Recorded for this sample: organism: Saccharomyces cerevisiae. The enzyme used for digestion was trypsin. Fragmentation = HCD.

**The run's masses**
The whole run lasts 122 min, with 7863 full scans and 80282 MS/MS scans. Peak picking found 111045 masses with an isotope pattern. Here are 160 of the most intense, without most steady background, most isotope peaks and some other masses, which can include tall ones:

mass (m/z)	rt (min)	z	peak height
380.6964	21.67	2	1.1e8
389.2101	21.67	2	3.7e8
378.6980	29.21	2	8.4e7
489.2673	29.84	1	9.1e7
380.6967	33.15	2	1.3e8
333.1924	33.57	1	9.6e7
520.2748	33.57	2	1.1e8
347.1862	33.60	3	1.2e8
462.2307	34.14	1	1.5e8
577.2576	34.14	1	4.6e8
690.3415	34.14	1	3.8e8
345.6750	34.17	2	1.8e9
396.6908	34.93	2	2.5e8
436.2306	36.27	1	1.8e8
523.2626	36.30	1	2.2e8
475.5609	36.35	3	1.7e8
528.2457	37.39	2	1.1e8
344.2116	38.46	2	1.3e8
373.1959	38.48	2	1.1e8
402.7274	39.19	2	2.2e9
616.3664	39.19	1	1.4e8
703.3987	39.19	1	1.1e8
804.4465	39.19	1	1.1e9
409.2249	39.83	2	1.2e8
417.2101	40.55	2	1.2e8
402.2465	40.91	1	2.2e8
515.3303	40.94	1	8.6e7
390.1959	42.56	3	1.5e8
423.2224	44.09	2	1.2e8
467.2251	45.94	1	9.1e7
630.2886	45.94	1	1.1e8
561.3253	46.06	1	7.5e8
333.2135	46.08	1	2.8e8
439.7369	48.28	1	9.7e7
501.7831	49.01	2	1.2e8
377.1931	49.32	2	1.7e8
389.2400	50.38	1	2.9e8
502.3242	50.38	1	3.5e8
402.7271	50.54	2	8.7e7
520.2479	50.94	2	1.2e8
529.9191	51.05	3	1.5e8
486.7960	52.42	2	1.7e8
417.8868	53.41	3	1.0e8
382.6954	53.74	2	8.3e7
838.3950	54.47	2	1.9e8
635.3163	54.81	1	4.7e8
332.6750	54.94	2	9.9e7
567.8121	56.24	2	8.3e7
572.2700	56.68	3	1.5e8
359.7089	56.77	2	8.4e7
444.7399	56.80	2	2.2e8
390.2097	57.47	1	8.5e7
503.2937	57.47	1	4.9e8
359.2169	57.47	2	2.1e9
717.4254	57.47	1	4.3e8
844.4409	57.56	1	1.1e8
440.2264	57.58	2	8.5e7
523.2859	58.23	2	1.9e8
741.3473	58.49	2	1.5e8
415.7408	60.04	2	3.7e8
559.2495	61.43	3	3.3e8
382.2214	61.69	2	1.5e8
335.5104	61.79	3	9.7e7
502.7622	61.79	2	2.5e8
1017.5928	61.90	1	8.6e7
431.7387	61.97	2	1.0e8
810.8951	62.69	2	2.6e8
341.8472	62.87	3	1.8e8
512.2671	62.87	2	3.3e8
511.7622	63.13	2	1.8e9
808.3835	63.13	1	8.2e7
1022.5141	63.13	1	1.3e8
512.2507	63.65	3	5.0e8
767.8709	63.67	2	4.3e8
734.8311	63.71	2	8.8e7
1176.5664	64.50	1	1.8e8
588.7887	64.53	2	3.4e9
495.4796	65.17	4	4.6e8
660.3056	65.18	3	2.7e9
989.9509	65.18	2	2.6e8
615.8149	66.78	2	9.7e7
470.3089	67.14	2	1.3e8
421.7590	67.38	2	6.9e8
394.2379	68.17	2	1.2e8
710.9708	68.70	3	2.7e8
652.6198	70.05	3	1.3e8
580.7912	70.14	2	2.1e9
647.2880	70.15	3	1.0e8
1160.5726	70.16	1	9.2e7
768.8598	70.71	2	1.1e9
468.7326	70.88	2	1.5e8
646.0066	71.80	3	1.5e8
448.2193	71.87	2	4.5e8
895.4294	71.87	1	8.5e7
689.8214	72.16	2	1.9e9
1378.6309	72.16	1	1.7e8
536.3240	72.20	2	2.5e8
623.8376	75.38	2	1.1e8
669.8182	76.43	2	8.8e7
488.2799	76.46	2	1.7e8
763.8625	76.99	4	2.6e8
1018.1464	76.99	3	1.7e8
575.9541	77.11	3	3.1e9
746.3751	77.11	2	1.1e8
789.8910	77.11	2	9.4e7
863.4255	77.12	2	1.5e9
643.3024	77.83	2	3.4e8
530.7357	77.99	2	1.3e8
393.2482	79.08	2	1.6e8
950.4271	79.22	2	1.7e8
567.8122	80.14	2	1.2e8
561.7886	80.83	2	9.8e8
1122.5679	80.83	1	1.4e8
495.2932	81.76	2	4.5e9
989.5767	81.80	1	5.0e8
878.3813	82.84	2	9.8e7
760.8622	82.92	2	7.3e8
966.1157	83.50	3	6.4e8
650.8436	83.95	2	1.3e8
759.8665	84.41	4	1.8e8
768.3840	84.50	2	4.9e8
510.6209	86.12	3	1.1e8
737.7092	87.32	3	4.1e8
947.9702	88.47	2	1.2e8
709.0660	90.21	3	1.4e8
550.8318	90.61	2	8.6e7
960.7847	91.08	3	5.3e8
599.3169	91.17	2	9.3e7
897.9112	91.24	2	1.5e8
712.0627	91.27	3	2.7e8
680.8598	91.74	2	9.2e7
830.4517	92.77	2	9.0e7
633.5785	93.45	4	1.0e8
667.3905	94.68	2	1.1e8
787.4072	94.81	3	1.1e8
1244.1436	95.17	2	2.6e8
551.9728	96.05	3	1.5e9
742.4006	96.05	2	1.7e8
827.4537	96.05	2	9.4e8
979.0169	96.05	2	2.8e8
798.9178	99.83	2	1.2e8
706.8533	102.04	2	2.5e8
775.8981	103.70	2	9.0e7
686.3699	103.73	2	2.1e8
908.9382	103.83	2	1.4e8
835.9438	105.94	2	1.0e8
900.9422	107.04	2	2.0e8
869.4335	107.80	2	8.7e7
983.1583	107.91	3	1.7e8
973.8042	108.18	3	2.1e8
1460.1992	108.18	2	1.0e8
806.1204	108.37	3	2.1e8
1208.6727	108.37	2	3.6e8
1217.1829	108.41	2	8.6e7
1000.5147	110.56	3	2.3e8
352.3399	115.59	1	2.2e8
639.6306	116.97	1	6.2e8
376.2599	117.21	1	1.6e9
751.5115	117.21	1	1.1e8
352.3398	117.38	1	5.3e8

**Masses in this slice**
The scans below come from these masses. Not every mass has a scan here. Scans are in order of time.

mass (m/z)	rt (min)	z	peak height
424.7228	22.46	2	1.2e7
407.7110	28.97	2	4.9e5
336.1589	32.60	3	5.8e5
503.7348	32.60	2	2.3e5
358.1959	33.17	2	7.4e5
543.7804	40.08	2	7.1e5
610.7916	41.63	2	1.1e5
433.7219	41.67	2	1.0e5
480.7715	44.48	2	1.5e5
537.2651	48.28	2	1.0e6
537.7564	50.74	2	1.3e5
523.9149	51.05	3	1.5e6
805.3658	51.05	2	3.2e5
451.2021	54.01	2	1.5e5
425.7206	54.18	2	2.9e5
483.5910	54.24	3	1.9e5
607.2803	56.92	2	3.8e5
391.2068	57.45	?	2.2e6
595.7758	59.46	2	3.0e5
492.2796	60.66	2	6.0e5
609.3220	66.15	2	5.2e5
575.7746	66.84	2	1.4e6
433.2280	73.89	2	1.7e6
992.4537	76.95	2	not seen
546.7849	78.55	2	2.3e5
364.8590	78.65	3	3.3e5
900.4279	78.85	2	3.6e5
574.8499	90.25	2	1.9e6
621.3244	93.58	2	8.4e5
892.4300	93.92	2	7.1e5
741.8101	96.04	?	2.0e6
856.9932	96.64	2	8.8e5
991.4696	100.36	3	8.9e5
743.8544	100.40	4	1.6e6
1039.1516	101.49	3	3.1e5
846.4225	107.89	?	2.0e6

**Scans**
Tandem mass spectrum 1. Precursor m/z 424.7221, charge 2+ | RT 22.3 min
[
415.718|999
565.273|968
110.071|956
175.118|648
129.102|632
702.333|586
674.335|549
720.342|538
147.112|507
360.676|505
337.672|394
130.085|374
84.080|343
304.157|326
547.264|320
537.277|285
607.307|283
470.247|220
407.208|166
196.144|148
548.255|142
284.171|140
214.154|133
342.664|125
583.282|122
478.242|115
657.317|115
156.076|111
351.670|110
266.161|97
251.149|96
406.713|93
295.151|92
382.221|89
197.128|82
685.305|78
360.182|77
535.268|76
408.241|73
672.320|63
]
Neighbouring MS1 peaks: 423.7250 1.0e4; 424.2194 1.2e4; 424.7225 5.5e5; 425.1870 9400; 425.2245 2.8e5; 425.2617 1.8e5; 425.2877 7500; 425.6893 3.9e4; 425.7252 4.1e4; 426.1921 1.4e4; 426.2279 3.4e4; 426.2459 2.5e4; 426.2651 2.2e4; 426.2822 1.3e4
Annotated peaks: imm K-NH3 at 84.080, imm H at 110.071, y1-H2O at 129.102, y1-NH3 at 130.085, y1 at 147.112, y2-H2O at 266.161, y2 at 284.171, b6-H2O 2+ at 342.664, b6 2+ at 351.670, prec-H2O 2+ at 415.718, b4 at 478.242, a5 at 537.277, b5-H2O at 547.264, b5 at 565.273, a6 at 674.335, b6-NH3 at 685.305, b6 at 702.333
Proposed sequence: RAYSSHK
How sure: likely
Runners-up: none found

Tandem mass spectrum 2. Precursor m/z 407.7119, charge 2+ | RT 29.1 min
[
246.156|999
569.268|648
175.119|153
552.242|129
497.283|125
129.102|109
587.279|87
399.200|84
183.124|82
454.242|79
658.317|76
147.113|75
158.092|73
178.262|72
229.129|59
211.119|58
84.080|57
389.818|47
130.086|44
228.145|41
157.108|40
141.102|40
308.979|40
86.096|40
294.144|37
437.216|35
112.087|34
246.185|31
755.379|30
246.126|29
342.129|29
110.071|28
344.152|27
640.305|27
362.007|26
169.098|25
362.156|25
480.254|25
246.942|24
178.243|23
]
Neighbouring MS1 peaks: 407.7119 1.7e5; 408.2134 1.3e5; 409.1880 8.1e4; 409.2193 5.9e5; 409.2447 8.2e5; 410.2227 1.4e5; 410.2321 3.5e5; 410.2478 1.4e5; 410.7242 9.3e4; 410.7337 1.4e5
Annotated peaks: imm R-NH3 at 112.087, internal-AP-CO at 141.102, y1-H2O at 157.108, y1-NH3 at 158.092, internal-AP at 169.098, y1 at 175.119, b2-NH3 at 211.119, b2 at 228.145, y2-NH3 at 229.129, y2 at 246.156, y5 2+ at 294.144, internal-PED at 342.129, prec-NH3 2+ at 399.200, b4-NH3 at 437.216, b4 at 454.242, b5-NH3 at 552.242, b5 at 569.268, y5 at 587.279, b6 at 640.305, y6 at 658.317
Proposed sequence: RAPEDAR
How sure: confident
Runners-up: none found

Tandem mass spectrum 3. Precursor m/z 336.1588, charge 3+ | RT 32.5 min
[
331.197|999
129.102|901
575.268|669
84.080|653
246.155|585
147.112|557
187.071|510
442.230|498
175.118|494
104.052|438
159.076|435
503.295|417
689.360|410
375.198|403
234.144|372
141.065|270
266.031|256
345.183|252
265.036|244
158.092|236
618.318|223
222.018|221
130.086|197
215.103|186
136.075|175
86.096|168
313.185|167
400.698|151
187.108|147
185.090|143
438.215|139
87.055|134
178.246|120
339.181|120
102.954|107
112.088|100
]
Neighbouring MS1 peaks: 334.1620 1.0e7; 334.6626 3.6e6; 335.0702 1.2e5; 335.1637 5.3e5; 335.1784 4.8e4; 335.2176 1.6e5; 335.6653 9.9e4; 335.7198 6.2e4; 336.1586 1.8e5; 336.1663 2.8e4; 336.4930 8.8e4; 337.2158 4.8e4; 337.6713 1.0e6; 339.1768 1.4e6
Annotated peaks: imm K-NH3 at 84.080, imm M at 104.052, imm R-NH3 at 112.088, y1-NH3 at 158.092, y1 at 175.118, y2 at 246.155, y6 2+ at 345.183, y3 at 375.198, y7-H2O 2+ at 400.698, y8 2+ at 438.215, y4 at 503.295, y5 at 618.318, y6 at 689.360
Proposed sequence: MGEADKEAR
How sure: confident
Runners-up: none found

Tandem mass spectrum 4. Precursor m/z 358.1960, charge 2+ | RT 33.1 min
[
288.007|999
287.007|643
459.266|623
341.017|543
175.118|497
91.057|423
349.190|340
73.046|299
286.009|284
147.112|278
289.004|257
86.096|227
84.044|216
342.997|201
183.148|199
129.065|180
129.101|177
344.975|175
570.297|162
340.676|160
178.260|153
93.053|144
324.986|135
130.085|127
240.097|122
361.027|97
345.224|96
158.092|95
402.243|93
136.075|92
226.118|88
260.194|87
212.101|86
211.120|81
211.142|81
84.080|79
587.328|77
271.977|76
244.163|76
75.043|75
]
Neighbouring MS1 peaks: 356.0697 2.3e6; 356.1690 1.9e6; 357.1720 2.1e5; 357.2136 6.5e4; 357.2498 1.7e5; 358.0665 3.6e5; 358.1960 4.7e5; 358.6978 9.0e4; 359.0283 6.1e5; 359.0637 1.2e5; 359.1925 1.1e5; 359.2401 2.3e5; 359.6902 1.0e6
Annotated peaks: imm Q-NH3 at 84.044, imm L/I at 86.096, y1-NH3 at 158.092, y1 at 175.118, b2-NH3 at 240.097, y3 at 345.224, prec-H2O 2+ at 349.190, y4 at 402.243, y5 at 459.266, y6-NH3 at 570.297, y6 at 587.328
Proposed sequence: QQGGGIR
How sure: probable
Runners-up: none found

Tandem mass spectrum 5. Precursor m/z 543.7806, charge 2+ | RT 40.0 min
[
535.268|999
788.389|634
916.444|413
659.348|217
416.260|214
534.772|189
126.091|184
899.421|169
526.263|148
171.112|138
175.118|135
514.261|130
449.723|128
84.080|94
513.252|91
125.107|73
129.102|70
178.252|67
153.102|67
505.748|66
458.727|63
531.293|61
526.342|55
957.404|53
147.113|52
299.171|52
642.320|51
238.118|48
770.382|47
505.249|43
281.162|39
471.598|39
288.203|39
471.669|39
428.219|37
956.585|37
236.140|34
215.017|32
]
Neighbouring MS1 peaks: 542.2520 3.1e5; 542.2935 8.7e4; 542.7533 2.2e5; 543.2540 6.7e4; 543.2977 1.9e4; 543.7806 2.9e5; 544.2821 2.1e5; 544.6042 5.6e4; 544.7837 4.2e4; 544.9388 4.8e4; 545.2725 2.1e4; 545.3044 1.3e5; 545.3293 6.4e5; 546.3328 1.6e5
Annotated peaks: imm K-NH3 at 84.080, b1 at 171.112, y1 at 175.118, b2-H2O at 281.162, y2 at 288.203, b2 at 299.171, y3 at 416.260, b3 at 428.219, y7-H2O 2+ at 449.723, y7 2+ at 458.727, y4-NH3 at 514.261, y4 at 531.293, prec-H2O 2+ at 534.772, prec-NH3 2+ at 535.268, y5-NH3 at 642.320, y5 at 659.348, y6-H2O at 770.382, y6 at 788.389, y7-NH3 at 899.421, y7 at 916.444
Proposed sequence: [Acetyl]-KQEQDQIR
How sure: probable
Runners-up: none found

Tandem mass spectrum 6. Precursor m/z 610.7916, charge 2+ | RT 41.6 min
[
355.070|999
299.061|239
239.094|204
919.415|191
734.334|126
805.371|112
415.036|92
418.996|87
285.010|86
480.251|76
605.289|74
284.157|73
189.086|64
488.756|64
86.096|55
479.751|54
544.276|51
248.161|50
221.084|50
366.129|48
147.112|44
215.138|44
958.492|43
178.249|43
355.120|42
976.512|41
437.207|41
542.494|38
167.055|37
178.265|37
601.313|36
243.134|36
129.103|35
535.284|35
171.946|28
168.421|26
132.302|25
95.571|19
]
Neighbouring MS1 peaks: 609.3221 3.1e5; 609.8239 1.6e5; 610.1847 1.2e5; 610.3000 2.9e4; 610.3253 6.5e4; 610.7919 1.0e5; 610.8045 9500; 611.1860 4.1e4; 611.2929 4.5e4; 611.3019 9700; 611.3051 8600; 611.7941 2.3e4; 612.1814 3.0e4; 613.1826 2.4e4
Annotated peaks: imm L/I at 86.096, y1-H2O at 129.103, y1 at 147.112, b2 at 189.086, y2 at 248.161, b3-H2O at 284.157, y5 at 605.289, y6 at 734.334, y7 at 805.371, y8 at 919.415
Proposed sequence: STINAENENTK
How sure: confident
Runners-up: none found

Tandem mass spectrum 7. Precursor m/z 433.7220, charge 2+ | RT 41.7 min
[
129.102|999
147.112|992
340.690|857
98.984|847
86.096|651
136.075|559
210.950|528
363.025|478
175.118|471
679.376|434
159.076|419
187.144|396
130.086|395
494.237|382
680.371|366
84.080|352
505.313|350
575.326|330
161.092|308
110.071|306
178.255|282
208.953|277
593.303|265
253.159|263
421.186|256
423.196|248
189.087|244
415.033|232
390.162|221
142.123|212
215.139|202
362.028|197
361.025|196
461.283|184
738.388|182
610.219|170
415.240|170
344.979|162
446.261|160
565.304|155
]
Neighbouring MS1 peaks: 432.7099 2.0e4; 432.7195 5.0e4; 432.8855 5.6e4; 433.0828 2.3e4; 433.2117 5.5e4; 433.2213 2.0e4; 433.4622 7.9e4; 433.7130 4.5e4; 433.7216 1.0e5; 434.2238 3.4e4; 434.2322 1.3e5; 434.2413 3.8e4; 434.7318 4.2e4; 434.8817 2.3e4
Annotated peaks: imm K-NH3 at 84.080, imm L/I at 86.096, imm H at 110.071, y1-H2O at 129.102, y1-NH3 at 130.086, y1 at 147.112, a2 at 159.076, y6 2+ at 340.690, b4 at 421.186, y4 at 446.261, y5-H2O at 565.304, y6 at 680.371
Proposed sequence: DAPHDALK
How sure: probable
Runners-up: none found

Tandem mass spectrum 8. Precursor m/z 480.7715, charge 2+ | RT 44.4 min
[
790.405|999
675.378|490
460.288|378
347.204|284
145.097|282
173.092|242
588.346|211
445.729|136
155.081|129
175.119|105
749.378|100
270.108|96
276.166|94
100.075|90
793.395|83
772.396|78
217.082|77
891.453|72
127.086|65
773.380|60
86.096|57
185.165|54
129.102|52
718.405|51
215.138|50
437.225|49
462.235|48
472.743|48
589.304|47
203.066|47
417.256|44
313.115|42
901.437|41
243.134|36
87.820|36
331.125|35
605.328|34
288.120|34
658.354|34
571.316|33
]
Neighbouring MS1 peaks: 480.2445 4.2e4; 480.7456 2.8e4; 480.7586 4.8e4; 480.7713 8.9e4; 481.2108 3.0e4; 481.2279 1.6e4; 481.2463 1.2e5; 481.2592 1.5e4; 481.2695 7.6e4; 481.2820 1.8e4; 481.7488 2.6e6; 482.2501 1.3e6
Annotated peaks: imm L/I at 86.096, y1-H2O at 129.102, a2 at 215.138, b2 at 243.134, b5 at 571.316, y5 at 605.328, y6 at 718.405
Proposed sequence: LEITNDKK
How sure: probable
Runners-up: none found
Apparently also in the isolation window: ATDSQLATR, charge 2, m/z 481.75; its peaks: b2 at 173.092, y1 at 175.119, y2 at 276.166, b3 at 288.120, y3 at 347.204, y4 at 460.288, y5 at 588.346, y6 at 675.378, y7 at 790.405, y8 at 891.453

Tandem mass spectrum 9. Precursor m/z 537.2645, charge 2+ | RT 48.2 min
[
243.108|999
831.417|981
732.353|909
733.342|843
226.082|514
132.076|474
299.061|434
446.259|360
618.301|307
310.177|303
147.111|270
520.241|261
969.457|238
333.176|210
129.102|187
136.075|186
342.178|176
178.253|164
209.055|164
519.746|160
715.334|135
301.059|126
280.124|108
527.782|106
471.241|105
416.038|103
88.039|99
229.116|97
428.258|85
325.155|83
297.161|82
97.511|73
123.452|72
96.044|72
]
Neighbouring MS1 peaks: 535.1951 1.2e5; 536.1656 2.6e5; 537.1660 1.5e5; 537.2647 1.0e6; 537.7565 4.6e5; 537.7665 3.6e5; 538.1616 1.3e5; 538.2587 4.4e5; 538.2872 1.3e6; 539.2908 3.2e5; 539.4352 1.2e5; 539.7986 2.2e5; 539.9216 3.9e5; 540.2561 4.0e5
Annotated peaks: imm D at 88.039, y1-H2O at 129.102, y1 at 147.111, b2-NH3 at 226.082, internal-DL at 229.116, b2 at 243.108, b3-NH3 at 325.155, y3 at 333.176, b3 at 342.178, y4 at 446.259, y9-H2O 2+ at 471.241, y6 at 618.301, y7-NH3 at 715.334, y7 at 732.353, y8 at 831.417
Proposed sequence: NQVNGDLGEK
How sure: confident
Runners-up: none found

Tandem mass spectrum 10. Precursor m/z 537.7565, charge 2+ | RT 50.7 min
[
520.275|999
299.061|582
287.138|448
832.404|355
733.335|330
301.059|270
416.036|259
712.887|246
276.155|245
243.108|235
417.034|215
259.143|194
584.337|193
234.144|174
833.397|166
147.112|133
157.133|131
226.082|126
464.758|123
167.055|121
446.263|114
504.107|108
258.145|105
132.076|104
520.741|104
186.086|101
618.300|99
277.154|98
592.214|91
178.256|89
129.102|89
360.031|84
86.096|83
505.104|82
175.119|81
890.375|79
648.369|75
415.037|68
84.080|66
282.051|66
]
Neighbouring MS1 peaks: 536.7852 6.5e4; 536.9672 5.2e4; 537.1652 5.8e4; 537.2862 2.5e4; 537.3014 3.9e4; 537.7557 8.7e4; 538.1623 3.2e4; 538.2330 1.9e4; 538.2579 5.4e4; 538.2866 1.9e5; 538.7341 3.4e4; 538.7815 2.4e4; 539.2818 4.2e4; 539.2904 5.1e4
Relative to scan 9, this peptide measures about 0.98 Da heavier. Recurring here: scan 9's b2, y1 and y4. Moved by the same mass: scan 9's y7 to 733.335, y8 to 832.404.
Annotated peaks: imm K-NH3 at 84.080, imm L/I at 86.096, y1-H2O at 129.102, y1 at 147.112, b2-NH3 at 226.082, b2 at 243.108, y2-H2O at 258.145, y2 at 276.155, y4 at 446.263, y7 at 733.335, y8 at 832.404
Proposed sequence: NQVN[Deamidated]GDLGEK
How sure: confident
Runners-up: none found

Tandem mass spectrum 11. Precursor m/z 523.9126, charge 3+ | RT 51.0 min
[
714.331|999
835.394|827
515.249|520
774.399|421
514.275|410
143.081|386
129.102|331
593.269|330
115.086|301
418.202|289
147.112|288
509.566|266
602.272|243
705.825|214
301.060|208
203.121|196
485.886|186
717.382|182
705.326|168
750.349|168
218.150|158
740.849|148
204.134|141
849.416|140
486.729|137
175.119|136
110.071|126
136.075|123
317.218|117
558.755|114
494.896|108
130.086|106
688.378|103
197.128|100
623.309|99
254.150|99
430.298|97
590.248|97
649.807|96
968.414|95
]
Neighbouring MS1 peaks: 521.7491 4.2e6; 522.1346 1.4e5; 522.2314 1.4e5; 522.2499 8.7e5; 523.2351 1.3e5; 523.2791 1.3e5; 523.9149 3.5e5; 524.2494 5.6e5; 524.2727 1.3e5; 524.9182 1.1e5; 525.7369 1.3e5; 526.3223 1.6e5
Annotated peaks: imm H at 110.071, a2 at 115.086, y1-H2O at 129.102, y1-NH3 at 130.086, imm Y at 136.075, b2 at 143.081, y1 at 147.112, y2 at 218.150, y7 2+ at 418.202, y8 2+ at 486.729, y10 2+ at 558.755, y11 2+ at 593.269, y5 at 623.309, y12 2+ at 649.807, y13-H2O 2+ at 705.326, y13-NH3 2+ at 705.825, y13 2+ at 714.331, y14-H2O 2+ at 740.849, y7 at 835.394
Proposed sequence: AAELS[Dehydrated]GSHPDYNQAK
How sure: likely
Runners-up: AAE[Dehydrated]LSGSHPDYNQAK [unlikely]
Same sequence; the site is what is uncertain.

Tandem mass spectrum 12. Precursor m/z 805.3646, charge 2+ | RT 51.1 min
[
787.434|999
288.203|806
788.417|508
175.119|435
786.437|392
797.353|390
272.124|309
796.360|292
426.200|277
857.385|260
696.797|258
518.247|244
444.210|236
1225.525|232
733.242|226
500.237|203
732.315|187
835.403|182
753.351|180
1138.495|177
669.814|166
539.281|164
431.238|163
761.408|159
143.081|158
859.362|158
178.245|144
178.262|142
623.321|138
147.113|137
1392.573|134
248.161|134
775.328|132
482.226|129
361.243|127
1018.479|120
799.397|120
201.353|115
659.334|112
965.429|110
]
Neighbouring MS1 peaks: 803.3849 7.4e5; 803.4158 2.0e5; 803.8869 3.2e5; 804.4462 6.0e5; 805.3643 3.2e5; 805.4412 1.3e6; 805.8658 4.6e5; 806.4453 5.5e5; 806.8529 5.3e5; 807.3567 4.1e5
Annotated peaks: b2 at 143.081, y1 at 147.113, b3 at 272.124, y5 at 623.321, y12 2+ at 669.814, b13 2+ at 696.797, b14 2+ at 732.315, b8 at 753.351, prec-H2O 2+ at 796.360, y7 at 857.385, y10 at 1138.495, y11 at 1225.525, b13 at 1392.573
Proposed sequence: AAELSGSHPDYNQAK and a sodium ion in place of a proton (+21.982 Da), position not fixed by the fragments
How sure: probable
Runners-up: none found

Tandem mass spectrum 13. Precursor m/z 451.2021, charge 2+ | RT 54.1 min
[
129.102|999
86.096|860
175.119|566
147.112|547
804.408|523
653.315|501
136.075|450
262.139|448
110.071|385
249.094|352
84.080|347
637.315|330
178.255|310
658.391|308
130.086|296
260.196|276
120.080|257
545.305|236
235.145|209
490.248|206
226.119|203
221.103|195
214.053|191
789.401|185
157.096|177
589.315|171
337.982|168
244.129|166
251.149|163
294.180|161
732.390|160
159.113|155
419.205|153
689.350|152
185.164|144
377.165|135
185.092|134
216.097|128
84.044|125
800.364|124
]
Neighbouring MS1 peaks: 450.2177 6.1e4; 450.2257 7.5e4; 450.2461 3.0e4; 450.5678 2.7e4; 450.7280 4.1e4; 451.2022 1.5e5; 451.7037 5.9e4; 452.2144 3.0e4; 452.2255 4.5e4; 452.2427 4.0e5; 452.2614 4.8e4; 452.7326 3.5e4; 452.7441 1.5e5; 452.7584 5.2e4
Annotated peaks: imm K-NH3 at 84.080, imm L/I at 86.096, y1-H2O at 129.102, y1-NH3 at 130.086, imm Y at 136.075, y1 at 147.112, b2-CH4SO at 185.092, y2-H2O at 244.129, b2 at 249.094, y2 at 262.139, y3 at 377.165, prec-CH4SO 2+ at 419.205, y4 at 490.248, y5 at 653.315, y6 at 800.364
Proposed sequence: TM[Oxidation]YLDDK
How sure: confident
Runners-up: none found

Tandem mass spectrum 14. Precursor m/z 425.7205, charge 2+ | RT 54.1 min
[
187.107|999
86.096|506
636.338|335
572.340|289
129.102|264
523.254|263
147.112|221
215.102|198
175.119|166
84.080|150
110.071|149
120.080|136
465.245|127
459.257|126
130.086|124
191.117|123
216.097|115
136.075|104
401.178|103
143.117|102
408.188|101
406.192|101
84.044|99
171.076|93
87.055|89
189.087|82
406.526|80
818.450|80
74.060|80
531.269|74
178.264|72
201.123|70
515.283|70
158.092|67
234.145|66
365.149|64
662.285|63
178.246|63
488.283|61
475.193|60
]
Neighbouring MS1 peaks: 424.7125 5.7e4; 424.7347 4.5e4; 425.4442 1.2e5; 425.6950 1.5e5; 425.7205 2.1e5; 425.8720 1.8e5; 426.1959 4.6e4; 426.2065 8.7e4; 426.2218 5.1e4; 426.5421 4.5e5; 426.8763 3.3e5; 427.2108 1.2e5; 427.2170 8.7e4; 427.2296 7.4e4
Annotated peaks: imm T at 74.060, imm K-NH3 at 84.080, imm L/I at 86.096, y1-H2O at 129.102, y1-NH3 at 130.086, y1 at 147.112, a2 at 187.107, y2-NH3 at 201.123, b2 at 215.102, y5-CH4SO at 459.257, y5 at 523.254, y6-CH4SO at 572.340, y6 at 636.338
Proposed sequence: DVLGM[Oxidation]TAK
How sure: probable
Runners-up: none found

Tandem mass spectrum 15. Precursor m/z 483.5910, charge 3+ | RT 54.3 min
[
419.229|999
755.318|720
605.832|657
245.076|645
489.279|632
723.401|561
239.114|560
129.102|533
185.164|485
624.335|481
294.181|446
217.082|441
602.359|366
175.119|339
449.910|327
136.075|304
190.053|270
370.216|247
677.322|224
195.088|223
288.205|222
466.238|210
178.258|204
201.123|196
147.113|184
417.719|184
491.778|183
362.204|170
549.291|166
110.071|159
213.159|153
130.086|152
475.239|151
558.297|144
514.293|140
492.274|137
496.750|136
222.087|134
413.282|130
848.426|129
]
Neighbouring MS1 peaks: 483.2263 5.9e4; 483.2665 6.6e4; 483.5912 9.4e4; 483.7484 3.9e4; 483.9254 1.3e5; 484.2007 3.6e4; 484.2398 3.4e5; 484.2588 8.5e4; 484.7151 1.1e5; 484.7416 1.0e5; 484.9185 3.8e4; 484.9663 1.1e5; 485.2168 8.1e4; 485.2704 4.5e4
Annotated peaks: imm H at 110.071, y1 at 175.119, b2 at 239.114, y6 2+ at 370.216, y11 3+ at 449.910, y4 at 489.279, y8 2+ at 491.778, y9 2+ at 549.291, y5 at 602.359, y10 2+ at 605.832
Proposed sequence: THLDKDHLSLNR
How sure: confident
Runners-up: none found

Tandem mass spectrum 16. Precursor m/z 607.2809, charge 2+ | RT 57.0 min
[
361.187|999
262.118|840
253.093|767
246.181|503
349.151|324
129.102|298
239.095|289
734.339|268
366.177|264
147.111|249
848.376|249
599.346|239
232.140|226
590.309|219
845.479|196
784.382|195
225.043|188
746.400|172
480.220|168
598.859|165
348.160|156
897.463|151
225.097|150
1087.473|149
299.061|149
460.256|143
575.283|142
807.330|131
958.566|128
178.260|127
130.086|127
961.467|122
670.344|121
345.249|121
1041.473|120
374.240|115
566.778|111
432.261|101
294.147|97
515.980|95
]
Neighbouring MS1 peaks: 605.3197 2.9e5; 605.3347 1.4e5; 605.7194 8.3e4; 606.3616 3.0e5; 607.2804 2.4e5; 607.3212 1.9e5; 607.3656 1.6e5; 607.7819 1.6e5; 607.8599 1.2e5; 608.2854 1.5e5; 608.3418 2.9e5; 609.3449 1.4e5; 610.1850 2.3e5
Annotated peaks: y1-H2O at 129.102, y1-NH3 at 130.086, y1 at 147.111, a2 at 225.097, b2 at 253.093, y2 at 294.147, b3 at 366.177, b4 at 480.220, prec-CH4SO 2+ at 575.283, y6-CH4SO at 670.344, y6 at 734.339, y7-CH4SO at 784.382, b7 at 807.330, y7 at 848.376, y8-CH4SO at 897.463, y8 at 961.467
Proposed sequence: DHINPDDLM[Oxidation]K
How sure: confident
Runners-up: none found

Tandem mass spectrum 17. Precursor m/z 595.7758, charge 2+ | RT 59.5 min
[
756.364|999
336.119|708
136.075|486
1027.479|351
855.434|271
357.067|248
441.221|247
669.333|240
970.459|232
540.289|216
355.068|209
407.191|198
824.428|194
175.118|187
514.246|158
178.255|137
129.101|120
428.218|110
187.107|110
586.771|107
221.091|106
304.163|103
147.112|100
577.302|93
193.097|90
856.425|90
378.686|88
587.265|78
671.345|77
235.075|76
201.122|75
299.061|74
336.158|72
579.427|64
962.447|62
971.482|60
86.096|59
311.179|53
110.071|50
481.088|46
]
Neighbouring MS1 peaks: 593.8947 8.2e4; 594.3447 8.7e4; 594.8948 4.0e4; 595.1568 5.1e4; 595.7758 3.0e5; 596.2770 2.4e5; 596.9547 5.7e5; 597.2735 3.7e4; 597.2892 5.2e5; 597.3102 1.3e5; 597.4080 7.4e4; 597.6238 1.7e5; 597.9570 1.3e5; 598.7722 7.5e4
Annotated peaks: imm H at 110.071, imm Y at 136.075, y1 at 175.118, internal-VS at 187.107, a2 at 193.097, b2 at 221.091, y2 at 304.163, b3 at 336.119, y6 2+ at 378.686, y7 2+ at 428.218, y3 at 441.221, y9 2+ at 514.246, y4 at 540.289, prec-H2O 2+ at 586.771, prec-NH3 2+ at 587.265, y5 at 669.333, y6 at 756.364, y7 at 855.434, y8 at 970.459, y9 at 1027.479
Proposed sequence: YGDVSEVHER
How sure: confident
Runners-up: none found

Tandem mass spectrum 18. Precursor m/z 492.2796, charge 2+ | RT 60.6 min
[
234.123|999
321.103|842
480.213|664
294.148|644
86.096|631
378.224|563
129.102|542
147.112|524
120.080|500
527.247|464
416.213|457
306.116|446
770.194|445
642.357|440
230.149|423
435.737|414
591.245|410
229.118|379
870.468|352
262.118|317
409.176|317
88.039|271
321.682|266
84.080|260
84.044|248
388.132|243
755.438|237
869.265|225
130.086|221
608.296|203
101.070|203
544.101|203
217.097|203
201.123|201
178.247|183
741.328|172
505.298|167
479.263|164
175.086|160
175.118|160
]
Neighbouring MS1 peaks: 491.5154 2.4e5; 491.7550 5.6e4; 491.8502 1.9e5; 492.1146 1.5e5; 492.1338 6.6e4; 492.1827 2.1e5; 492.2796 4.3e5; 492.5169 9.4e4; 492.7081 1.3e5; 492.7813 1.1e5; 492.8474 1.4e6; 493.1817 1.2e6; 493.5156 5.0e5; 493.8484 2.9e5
Annotated peaks: imm E-H2O at 84.044, imm K-NH3 at 84.080, imm L/I at 86.096, imm D at 88.039, y1-H2O at 129.102, y1-NH3 at 130.086, y1 at 147.112, a2 at 201.123, b2 at 229.118, y5 2+ at 321.682, y6 2+ at 378.224, y7 2+ at 435.737, b4 at 479.263, y4 at 505.298, y5 at 642.357, y6 at 755.438, y7 at 870.468
Proposed sequence: IDIHETKK
How sure: confident
Runners-up: none found

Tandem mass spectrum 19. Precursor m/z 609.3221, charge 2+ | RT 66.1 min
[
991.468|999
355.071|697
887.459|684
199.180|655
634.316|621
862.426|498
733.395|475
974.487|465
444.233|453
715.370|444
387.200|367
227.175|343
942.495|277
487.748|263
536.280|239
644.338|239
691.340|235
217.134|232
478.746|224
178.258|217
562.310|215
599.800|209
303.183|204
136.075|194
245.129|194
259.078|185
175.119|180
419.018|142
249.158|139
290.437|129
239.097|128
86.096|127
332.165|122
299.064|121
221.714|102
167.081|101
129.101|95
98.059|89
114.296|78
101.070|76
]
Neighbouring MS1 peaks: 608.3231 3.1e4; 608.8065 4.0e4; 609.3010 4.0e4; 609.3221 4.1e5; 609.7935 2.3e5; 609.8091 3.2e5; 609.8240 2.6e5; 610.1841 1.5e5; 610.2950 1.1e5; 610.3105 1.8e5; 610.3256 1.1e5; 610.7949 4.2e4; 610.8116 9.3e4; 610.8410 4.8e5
Annotated peaks: imm L/I at 86.096, imm Q at 101.070, y1 at 175.119, a2 at 199.180, b2 at 227.175, y2 at 303.183, y5 at 634.316, y6-H2O at 715.370, y6 at 733.395, y7 at 862.426, y8 at 991.468
Proposed sequence: LLEEVTTEQR
How sure: confident
Runners-up: none found

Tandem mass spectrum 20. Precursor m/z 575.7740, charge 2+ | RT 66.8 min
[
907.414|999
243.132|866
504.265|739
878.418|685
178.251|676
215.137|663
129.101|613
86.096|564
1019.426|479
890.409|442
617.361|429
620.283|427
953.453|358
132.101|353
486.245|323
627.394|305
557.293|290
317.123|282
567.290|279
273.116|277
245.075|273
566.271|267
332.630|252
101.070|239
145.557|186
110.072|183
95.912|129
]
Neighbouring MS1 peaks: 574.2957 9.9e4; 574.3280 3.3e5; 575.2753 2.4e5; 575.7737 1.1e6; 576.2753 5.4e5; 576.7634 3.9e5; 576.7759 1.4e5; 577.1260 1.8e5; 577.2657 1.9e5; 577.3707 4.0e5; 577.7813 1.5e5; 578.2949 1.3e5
Annotated peaks: imm L/I at 86.096, imm Q at 101.070, y1 at 132.101, y2-H2O at 243.132, internal-DE at 245.075, b3 at 273.116, y4 at 504.265, y5 at 617.361, y7 at 878.418, b8 at 890.409, b9 at 1019.426
Proposed sequence: SGQNM[Oxidation]LKDEL
How sure: confident
Runners-up: none found

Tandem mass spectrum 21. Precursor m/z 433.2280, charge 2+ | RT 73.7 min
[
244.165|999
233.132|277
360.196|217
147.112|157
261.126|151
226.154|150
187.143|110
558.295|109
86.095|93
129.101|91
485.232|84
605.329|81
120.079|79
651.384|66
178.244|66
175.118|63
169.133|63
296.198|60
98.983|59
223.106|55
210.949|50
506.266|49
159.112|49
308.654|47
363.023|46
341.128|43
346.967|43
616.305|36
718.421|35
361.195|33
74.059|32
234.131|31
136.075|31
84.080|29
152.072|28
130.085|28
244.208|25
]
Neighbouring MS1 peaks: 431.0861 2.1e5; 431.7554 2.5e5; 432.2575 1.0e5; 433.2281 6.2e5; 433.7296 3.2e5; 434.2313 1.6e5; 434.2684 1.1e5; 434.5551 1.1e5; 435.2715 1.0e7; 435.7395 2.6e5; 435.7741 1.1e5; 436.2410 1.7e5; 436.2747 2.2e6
Annotated peaks: imm K-NH3 at 84.080, imm L/I at 86.095, imm F at 120.079, y1-H2O at 129.101, y1-NH3 at 130.085, y1 at 147.112, y2-H2O at 226.154, a2 at 233.132, y2 at 244.165, b2 at 261.126, b3-CH4SO at 296.198, b3 at 360.196, y4 at 506.266, b5-CH4SO at 558.295, y5 at 605.329, y6 at 718.421
Proposed sequence: M[Oxidation]LVFDPK
How sure: confident
Runners-up: none found

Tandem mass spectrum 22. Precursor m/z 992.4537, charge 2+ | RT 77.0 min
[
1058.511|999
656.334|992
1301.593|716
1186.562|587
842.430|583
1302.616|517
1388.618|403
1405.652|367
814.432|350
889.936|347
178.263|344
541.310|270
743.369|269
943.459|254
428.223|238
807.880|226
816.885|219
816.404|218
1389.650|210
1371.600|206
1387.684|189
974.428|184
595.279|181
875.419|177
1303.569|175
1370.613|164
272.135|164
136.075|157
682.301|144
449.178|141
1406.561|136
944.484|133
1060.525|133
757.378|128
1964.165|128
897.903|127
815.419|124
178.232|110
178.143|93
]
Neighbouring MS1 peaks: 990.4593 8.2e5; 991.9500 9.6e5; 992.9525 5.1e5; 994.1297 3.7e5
Annotated peaks: none made
Proposed sequence: unassigned

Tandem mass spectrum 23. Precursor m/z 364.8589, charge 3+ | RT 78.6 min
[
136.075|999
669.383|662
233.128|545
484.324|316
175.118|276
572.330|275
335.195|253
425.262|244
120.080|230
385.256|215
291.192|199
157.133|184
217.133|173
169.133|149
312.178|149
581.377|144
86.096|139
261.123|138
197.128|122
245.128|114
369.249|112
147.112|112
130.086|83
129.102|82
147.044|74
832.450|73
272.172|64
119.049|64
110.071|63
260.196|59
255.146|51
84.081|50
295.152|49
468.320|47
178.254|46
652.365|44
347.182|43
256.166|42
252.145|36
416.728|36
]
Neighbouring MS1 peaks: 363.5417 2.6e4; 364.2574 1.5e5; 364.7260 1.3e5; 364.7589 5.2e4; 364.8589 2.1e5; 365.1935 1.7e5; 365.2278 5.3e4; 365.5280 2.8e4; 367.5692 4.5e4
Annotated peaks: imm L/I at 86.096, imm H at 110.071, imm F at 120.080, imm Y at 136.075, y1 at 175.118, internal-PF-CO at 217.133, a2 at 233.128, internal-PF at 245.128, b2 at 261.123, y2-NH3 at 295.152, y2 at 312.178, y5 2+ at 335.195, y6 2+ at 416.728, y3 at 425.262, y4 at 572.330, y5 at 669.383, y6 at 832.450
Proposed sequence: YPYPFIHR
How sure: confident
Runners-up: none found

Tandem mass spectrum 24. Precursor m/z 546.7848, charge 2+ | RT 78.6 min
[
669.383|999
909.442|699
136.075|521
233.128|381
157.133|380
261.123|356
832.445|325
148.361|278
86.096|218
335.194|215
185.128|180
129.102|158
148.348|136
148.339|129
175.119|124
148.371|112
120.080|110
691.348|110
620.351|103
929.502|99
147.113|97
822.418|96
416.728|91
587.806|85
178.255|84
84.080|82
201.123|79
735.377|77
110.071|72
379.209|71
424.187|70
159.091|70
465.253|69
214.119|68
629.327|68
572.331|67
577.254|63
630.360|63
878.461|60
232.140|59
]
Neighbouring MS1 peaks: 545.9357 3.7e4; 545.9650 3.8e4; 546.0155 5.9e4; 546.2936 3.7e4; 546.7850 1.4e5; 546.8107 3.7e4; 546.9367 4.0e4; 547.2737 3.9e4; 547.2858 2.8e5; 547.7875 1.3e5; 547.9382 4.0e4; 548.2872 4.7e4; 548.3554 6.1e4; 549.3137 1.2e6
The same neutral mass as scan 23, in a different charge state and at about the same time. Shared peaks include scan 23's b2, y1, y4, y5, y5 2+, y6 and y6 2+.
Annotated peaks: imm L/I at 86.096, imm H at 110.071, imm F at 120.080, imm Y at 136.075, y1 at 175.119, a2 at 233.128, b2 at 261.123, y5 2+ at 335.194, y6 2+ at 416.728, b3 at 424.187, y7 2+ at 465.253, y4 at 572.331, y5 at 669.383, y6 at 832.445, y7 at 929.502
Proposed sequence: YPYPFIHR
How sure: confident
Runners-up: none found

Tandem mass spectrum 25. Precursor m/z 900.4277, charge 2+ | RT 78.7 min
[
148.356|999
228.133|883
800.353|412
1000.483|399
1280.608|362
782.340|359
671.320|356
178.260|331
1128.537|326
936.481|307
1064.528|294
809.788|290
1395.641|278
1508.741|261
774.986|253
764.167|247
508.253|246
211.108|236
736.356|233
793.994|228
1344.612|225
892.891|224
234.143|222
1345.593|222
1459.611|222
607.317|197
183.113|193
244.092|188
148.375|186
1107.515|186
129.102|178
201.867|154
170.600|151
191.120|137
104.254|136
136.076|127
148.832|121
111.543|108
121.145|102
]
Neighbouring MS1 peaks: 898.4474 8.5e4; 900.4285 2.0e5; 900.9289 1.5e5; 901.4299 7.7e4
Annotated peaks: imm Y at 136.076, b2-NH3 at 211.108, b2 at 228.133, y4 at 508.253, y5-CH4SO at 607.317, y5 at 671.320, y6-CH4SO at 736.356, y6-H2O at 782.340, y6 at 800.353, y8-CH4SO at 936.481, b9 at 1000.483, y9-CH4SO at 1064.528, y9 at 1128.537, y11-CH4SO at 1280.608, y11 at 1344.612, y12-CH4SO at 1395.641, y12 at 1459.611
Proposed sequence: LNLDSEQTVEYM[Oxidation]VSR
How sure: confident
Runners-up: none found

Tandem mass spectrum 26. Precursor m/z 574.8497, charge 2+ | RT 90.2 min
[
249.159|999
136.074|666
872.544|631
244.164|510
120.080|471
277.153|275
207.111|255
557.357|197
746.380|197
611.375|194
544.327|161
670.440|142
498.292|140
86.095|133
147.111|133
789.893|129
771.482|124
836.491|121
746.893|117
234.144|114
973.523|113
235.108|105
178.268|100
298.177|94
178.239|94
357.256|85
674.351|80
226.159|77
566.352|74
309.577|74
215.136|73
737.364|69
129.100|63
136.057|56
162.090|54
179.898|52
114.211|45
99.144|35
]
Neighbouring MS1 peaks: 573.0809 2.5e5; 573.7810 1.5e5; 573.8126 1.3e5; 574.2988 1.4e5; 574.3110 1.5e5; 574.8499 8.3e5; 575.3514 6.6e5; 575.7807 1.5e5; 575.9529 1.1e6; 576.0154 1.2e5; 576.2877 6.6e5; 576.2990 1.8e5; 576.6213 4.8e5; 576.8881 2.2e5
Annotated peaks: imm L/I at 86.095, y1-H2O at 129.100, imm Y at 136.074, y1 at 147.111, internal-LT at 215.136, y2 at 244.164, a2 at 249.159, b2 at 277.153, y3 at 357.256, y5 at 557.357, y6 at 670.440, y7 at 771.482, y8 at 872.544
Proposed sequence: YLTTLVTIPK
How sure: confident
Runners-up: none found

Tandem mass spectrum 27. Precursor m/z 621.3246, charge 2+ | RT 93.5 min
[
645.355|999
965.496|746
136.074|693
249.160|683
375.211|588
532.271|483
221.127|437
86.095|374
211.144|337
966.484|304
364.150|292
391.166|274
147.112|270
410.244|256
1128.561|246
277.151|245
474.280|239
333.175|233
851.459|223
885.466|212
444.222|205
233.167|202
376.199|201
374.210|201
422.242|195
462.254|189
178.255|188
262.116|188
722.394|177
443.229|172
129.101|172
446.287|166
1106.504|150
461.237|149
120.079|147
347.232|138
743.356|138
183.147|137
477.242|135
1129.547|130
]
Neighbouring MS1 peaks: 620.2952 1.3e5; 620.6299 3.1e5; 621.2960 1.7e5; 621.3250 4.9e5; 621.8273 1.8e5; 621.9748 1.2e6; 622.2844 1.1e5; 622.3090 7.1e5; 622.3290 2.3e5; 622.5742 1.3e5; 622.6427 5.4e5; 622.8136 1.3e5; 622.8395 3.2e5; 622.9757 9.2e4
Annotated peaks: imm L/I at 86.095, imm F at 120.079, y1-H2O at 129.101, imm Y at 136.074, y1 at 147.112, a2 at 249.160, b2 at 277.151, y3 at 347.232, y4 at 462.254, y7 at 851.459, y8 at 965.496, y9 at 1128.561
Proposed sequence: IYNEFLDLSK
How sure: confident
Runners-up: none found
Apparently also in the isolation window: TFDLQSDANNILAQGEK, charge 3, m/z 621.98; its peaks: y3 at 333.175, b3 at 364.150, y4 at 461.237, y5 at 532.271, y6 at 645.355

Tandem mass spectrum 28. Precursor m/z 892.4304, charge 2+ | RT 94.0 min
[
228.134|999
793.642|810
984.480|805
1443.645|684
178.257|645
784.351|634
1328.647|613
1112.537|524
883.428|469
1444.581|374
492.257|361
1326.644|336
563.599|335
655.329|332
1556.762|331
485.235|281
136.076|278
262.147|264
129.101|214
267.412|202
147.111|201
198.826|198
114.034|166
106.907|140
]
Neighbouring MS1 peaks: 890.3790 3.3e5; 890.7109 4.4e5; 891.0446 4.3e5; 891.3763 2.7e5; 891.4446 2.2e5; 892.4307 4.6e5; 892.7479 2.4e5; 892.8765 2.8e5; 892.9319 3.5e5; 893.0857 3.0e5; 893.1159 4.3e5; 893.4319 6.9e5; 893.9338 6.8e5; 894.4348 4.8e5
Against scan 25, the neutral mass is about 15.99 Da lighter. Shared peaks include scan 25's b2. Moved by the same mass: that scan's y4 to 492.257, y5 to 655.329, y6 to 784.351, y9 to 1112.537, y12 to 1443.645.
Annotated peaks: imm Y at 136.076, b2 at 228.134, y2 at 262.147, y4 at 492.257, y5 at 655.329, y6 at 784.351, y7 at 883.428, y8 at 984.480, y9 at 1112.537, y12 at 1443.645
Proposed sequence: LNLDSEQTVEYMVSR
How sure: confident
Runners-up: none found

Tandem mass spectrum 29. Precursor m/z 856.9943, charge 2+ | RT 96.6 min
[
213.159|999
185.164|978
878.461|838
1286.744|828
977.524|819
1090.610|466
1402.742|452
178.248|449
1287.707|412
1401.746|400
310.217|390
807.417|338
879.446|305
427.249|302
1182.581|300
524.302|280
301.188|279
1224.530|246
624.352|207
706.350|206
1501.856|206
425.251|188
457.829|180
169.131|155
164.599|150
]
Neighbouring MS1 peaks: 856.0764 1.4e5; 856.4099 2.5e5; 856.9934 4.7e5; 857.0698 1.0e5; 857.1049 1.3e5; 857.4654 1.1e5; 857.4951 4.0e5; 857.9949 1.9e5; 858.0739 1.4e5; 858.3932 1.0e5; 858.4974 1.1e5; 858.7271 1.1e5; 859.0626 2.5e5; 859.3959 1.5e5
Annotated peaks: a2 at 185.164, b2 at 213.159, b4 at 427.249, b5 at 524.302, y9 at 807.417, y10 at 878.461, y11 at 977.524, y12 at 1090.610, y14 at 1286.744, y15 at 1401.746, y15 M+1 at 1402.742
Proposed sequence: LVVDPVLVATSGSSLAGK
How sure: probable
Runners-up: none found

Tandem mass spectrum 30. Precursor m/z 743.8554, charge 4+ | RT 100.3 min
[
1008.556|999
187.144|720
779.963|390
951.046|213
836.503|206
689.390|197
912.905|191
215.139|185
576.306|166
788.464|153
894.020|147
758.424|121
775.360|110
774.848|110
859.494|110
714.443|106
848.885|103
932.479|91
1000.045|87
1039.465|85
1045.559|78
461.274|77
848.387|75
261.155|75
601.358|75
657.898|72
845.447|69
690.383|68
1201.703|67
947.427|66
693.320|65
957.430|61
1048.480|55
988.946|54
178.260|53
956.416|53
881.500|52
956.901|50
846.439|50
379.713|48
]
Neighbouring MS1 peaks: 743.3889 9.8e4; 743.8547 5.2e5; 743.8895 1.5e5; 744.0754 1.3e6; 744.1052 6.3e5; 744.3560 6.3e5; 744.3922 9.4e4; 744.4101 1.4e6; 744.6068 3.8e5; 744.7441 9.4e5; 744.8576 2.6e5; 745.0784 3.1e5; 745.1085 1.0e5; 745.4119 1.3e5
Annotated peaks: a2 at 187.144, b2 at 215.139, y2 at 261.155, y4 at 461.274, y5 at 576.306, y6 at 689.390, b12 2+ at 774.848, y7 at 788.464, b13 2+ at 848.387, b13 2+ M+1 at 848.885, y8 at 859.494, b14 2+ at 912.905, b15-H2O 2+ at 947.427, b15 2+ at 956.416, b17-H2O 2+ at 1048.480
Proposed sequence: TLYHNLEFHYDDFESTTAVLDSINK
How sure: probable
Runners-up: none found

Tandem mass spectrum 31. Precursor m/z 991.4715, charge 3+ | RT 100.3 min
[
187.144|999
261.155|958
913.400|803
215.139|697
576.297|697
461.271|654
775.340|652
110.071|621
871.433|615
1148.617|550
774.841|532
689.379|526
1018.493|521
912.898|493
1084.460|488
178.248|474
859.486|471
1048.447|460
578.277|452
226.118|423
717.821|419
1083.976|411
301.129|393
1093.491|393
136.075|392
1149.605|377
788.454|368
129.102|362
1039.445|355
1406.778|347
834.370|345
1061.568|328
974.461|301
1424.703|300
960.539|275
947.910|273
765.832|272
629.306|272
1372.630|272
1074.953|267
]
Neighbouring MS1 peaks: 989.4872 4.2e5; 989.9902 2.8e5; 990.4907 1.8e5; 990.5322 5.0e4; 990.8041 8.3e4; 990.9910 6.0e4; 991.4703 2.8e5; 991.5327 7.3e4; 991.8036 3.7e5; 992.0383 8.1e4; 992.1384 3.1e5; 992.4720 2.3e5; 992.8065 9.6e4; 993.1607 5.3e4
The same neutral mass as scan 30, in a different charge state and at about the same time. The peaks in common include that scan's b12 2+, b14 2+, y2, y4, y5, y6, y7 and y8.
Annotated peaks: imm H at 110.071, y1-H2O at 129.102, imm Y at 136.075, a2 at 187.144, b2 at 215.139, y2 at 261.155, internal-YH at 301.129, y4 at 461.271, y5 at 576.297, b9 2+ at 578.277, b5 at 629.306, y6 at 689.379, b12-H2O 2+ at 765.832, b12 2+ at 774.841, b12 2+ M+1 at 775.340, y7 at 788.454, y8 at 859.486, b7 at 871.433, b14 2+ at 912.898, b14 2+ M+1 at 913.400, b15-NH3 2+ at 947.910, y9 at 960.539, b8 at 1018.493, b17-H2O 2+ at 1048.447, y10 at 1061.568, b18-H2O 2+ at 1083.976, b18-NH3 2+ at 1084.460, y11 at 1148.617, y13 at 1424.703
Proposed sequence: TLYHNLEFHYDDFESTTAVLDSINK
How sure: confident
Runners-up: none found

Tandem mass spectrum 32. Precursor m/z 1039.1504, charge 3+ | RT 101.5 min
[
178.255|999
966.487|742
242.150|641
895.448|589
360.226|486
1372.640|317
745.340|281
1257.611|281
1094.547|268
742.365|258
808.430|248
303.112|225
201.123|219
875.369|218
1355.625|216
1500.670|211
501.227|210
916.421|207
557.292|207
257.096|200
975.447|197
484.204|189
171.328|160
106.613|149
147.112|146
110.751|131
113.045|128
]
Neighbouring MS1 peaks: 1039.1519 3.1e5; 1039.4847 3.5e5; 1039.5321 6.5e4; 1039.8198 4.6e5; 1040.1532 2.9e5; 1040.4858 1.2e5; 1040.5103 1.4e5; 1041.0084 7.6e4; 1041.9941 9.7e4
Annotated peaks: y1 at 147.112, internal-IS at 201.123, b2 at 242.150, internal-C[+71.0371]Q at 303.112, y3 at 360.226, b5 at 557.292, b7 at 742.365, internal-PTMC[+71.0371]QL at 745.340, y7 at 808.430, y8 at 895.448, y9 at 966.487, y10 at 1094.547, y11 at 1257.611, b12-H2O at 1355.625, y12 at 1372.640, y13 at 1500.670
Proposed sequence: LQISDGQPTMC[+71.0371]QLEQDYQASDFSVNVK
How sure: probable
Runners-up: none found

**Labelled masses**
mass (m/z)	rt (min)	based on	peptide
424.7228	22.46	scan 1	RAYSSHK (uncertain)
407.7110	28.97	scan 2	RAPEDAR
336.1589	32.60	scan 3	MGEADKEAR
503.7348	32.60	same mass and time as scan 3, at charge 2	MGEADKEAR
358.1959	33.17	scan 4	QQGGGIR
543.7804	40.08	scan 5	[Acetyl]-KQEQDQIR
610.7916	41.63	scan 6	STINAENENTK
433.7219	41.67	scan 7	DAPHDALK
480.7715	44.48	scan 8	LEITNDKK
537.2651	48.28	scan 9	NQVNGDLGEK
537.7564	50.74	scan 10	NQVN[Deamidated]GDLGEK
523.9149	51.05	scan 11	AAELS[Dehydrated]GSHPDYNQAK (uncertain)
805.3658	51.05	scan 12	AAELSGSHPDYNQAK with a sodium ion in place of a proton (+21.982 Da); the site is not settled
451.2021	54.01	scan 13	TM[Oxidation]YLDDK
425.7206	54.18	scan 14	DVLGM[Oxidation]TAK
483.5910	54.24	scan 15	THLDKDHLSLNR
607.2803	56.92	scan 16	DHINPDDLM[Oxidation]K
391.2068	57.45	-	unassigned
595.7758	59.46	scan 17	YGDVSEVHER
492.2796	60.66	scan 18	IDIHETKK
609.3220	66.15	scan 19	LLEEVTTEQR
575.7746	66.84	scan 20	SGQNM[Oxidation]LKDEL
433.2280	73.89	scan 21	M[Oxidation]LVFDPK
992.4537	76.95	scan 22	unassigned
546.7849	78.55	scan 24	YPYPFIHR
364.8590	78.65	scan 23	YPYPFIHR
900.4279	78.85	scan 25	LNLDSEQTVEYM[Oxidation]VSR
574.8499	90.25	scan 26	YLTTLVTIPK
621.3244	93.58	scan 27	IYNEFLDLSK
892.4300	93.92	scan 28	LNLDSEQTVEYMVSR
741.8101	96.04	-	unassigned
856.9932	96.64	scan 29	LVVDPVLVATSGSSLAGK
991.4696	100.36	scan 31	TLYHNLEFHYDDFESTTAVLDSINK
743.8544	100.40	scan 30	TLYHNLEFHYDDFESTTAVLDSINK
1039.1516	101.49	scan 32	LQISDGQPTMC[+71.0371]QLEQDYQASDFSVNVK
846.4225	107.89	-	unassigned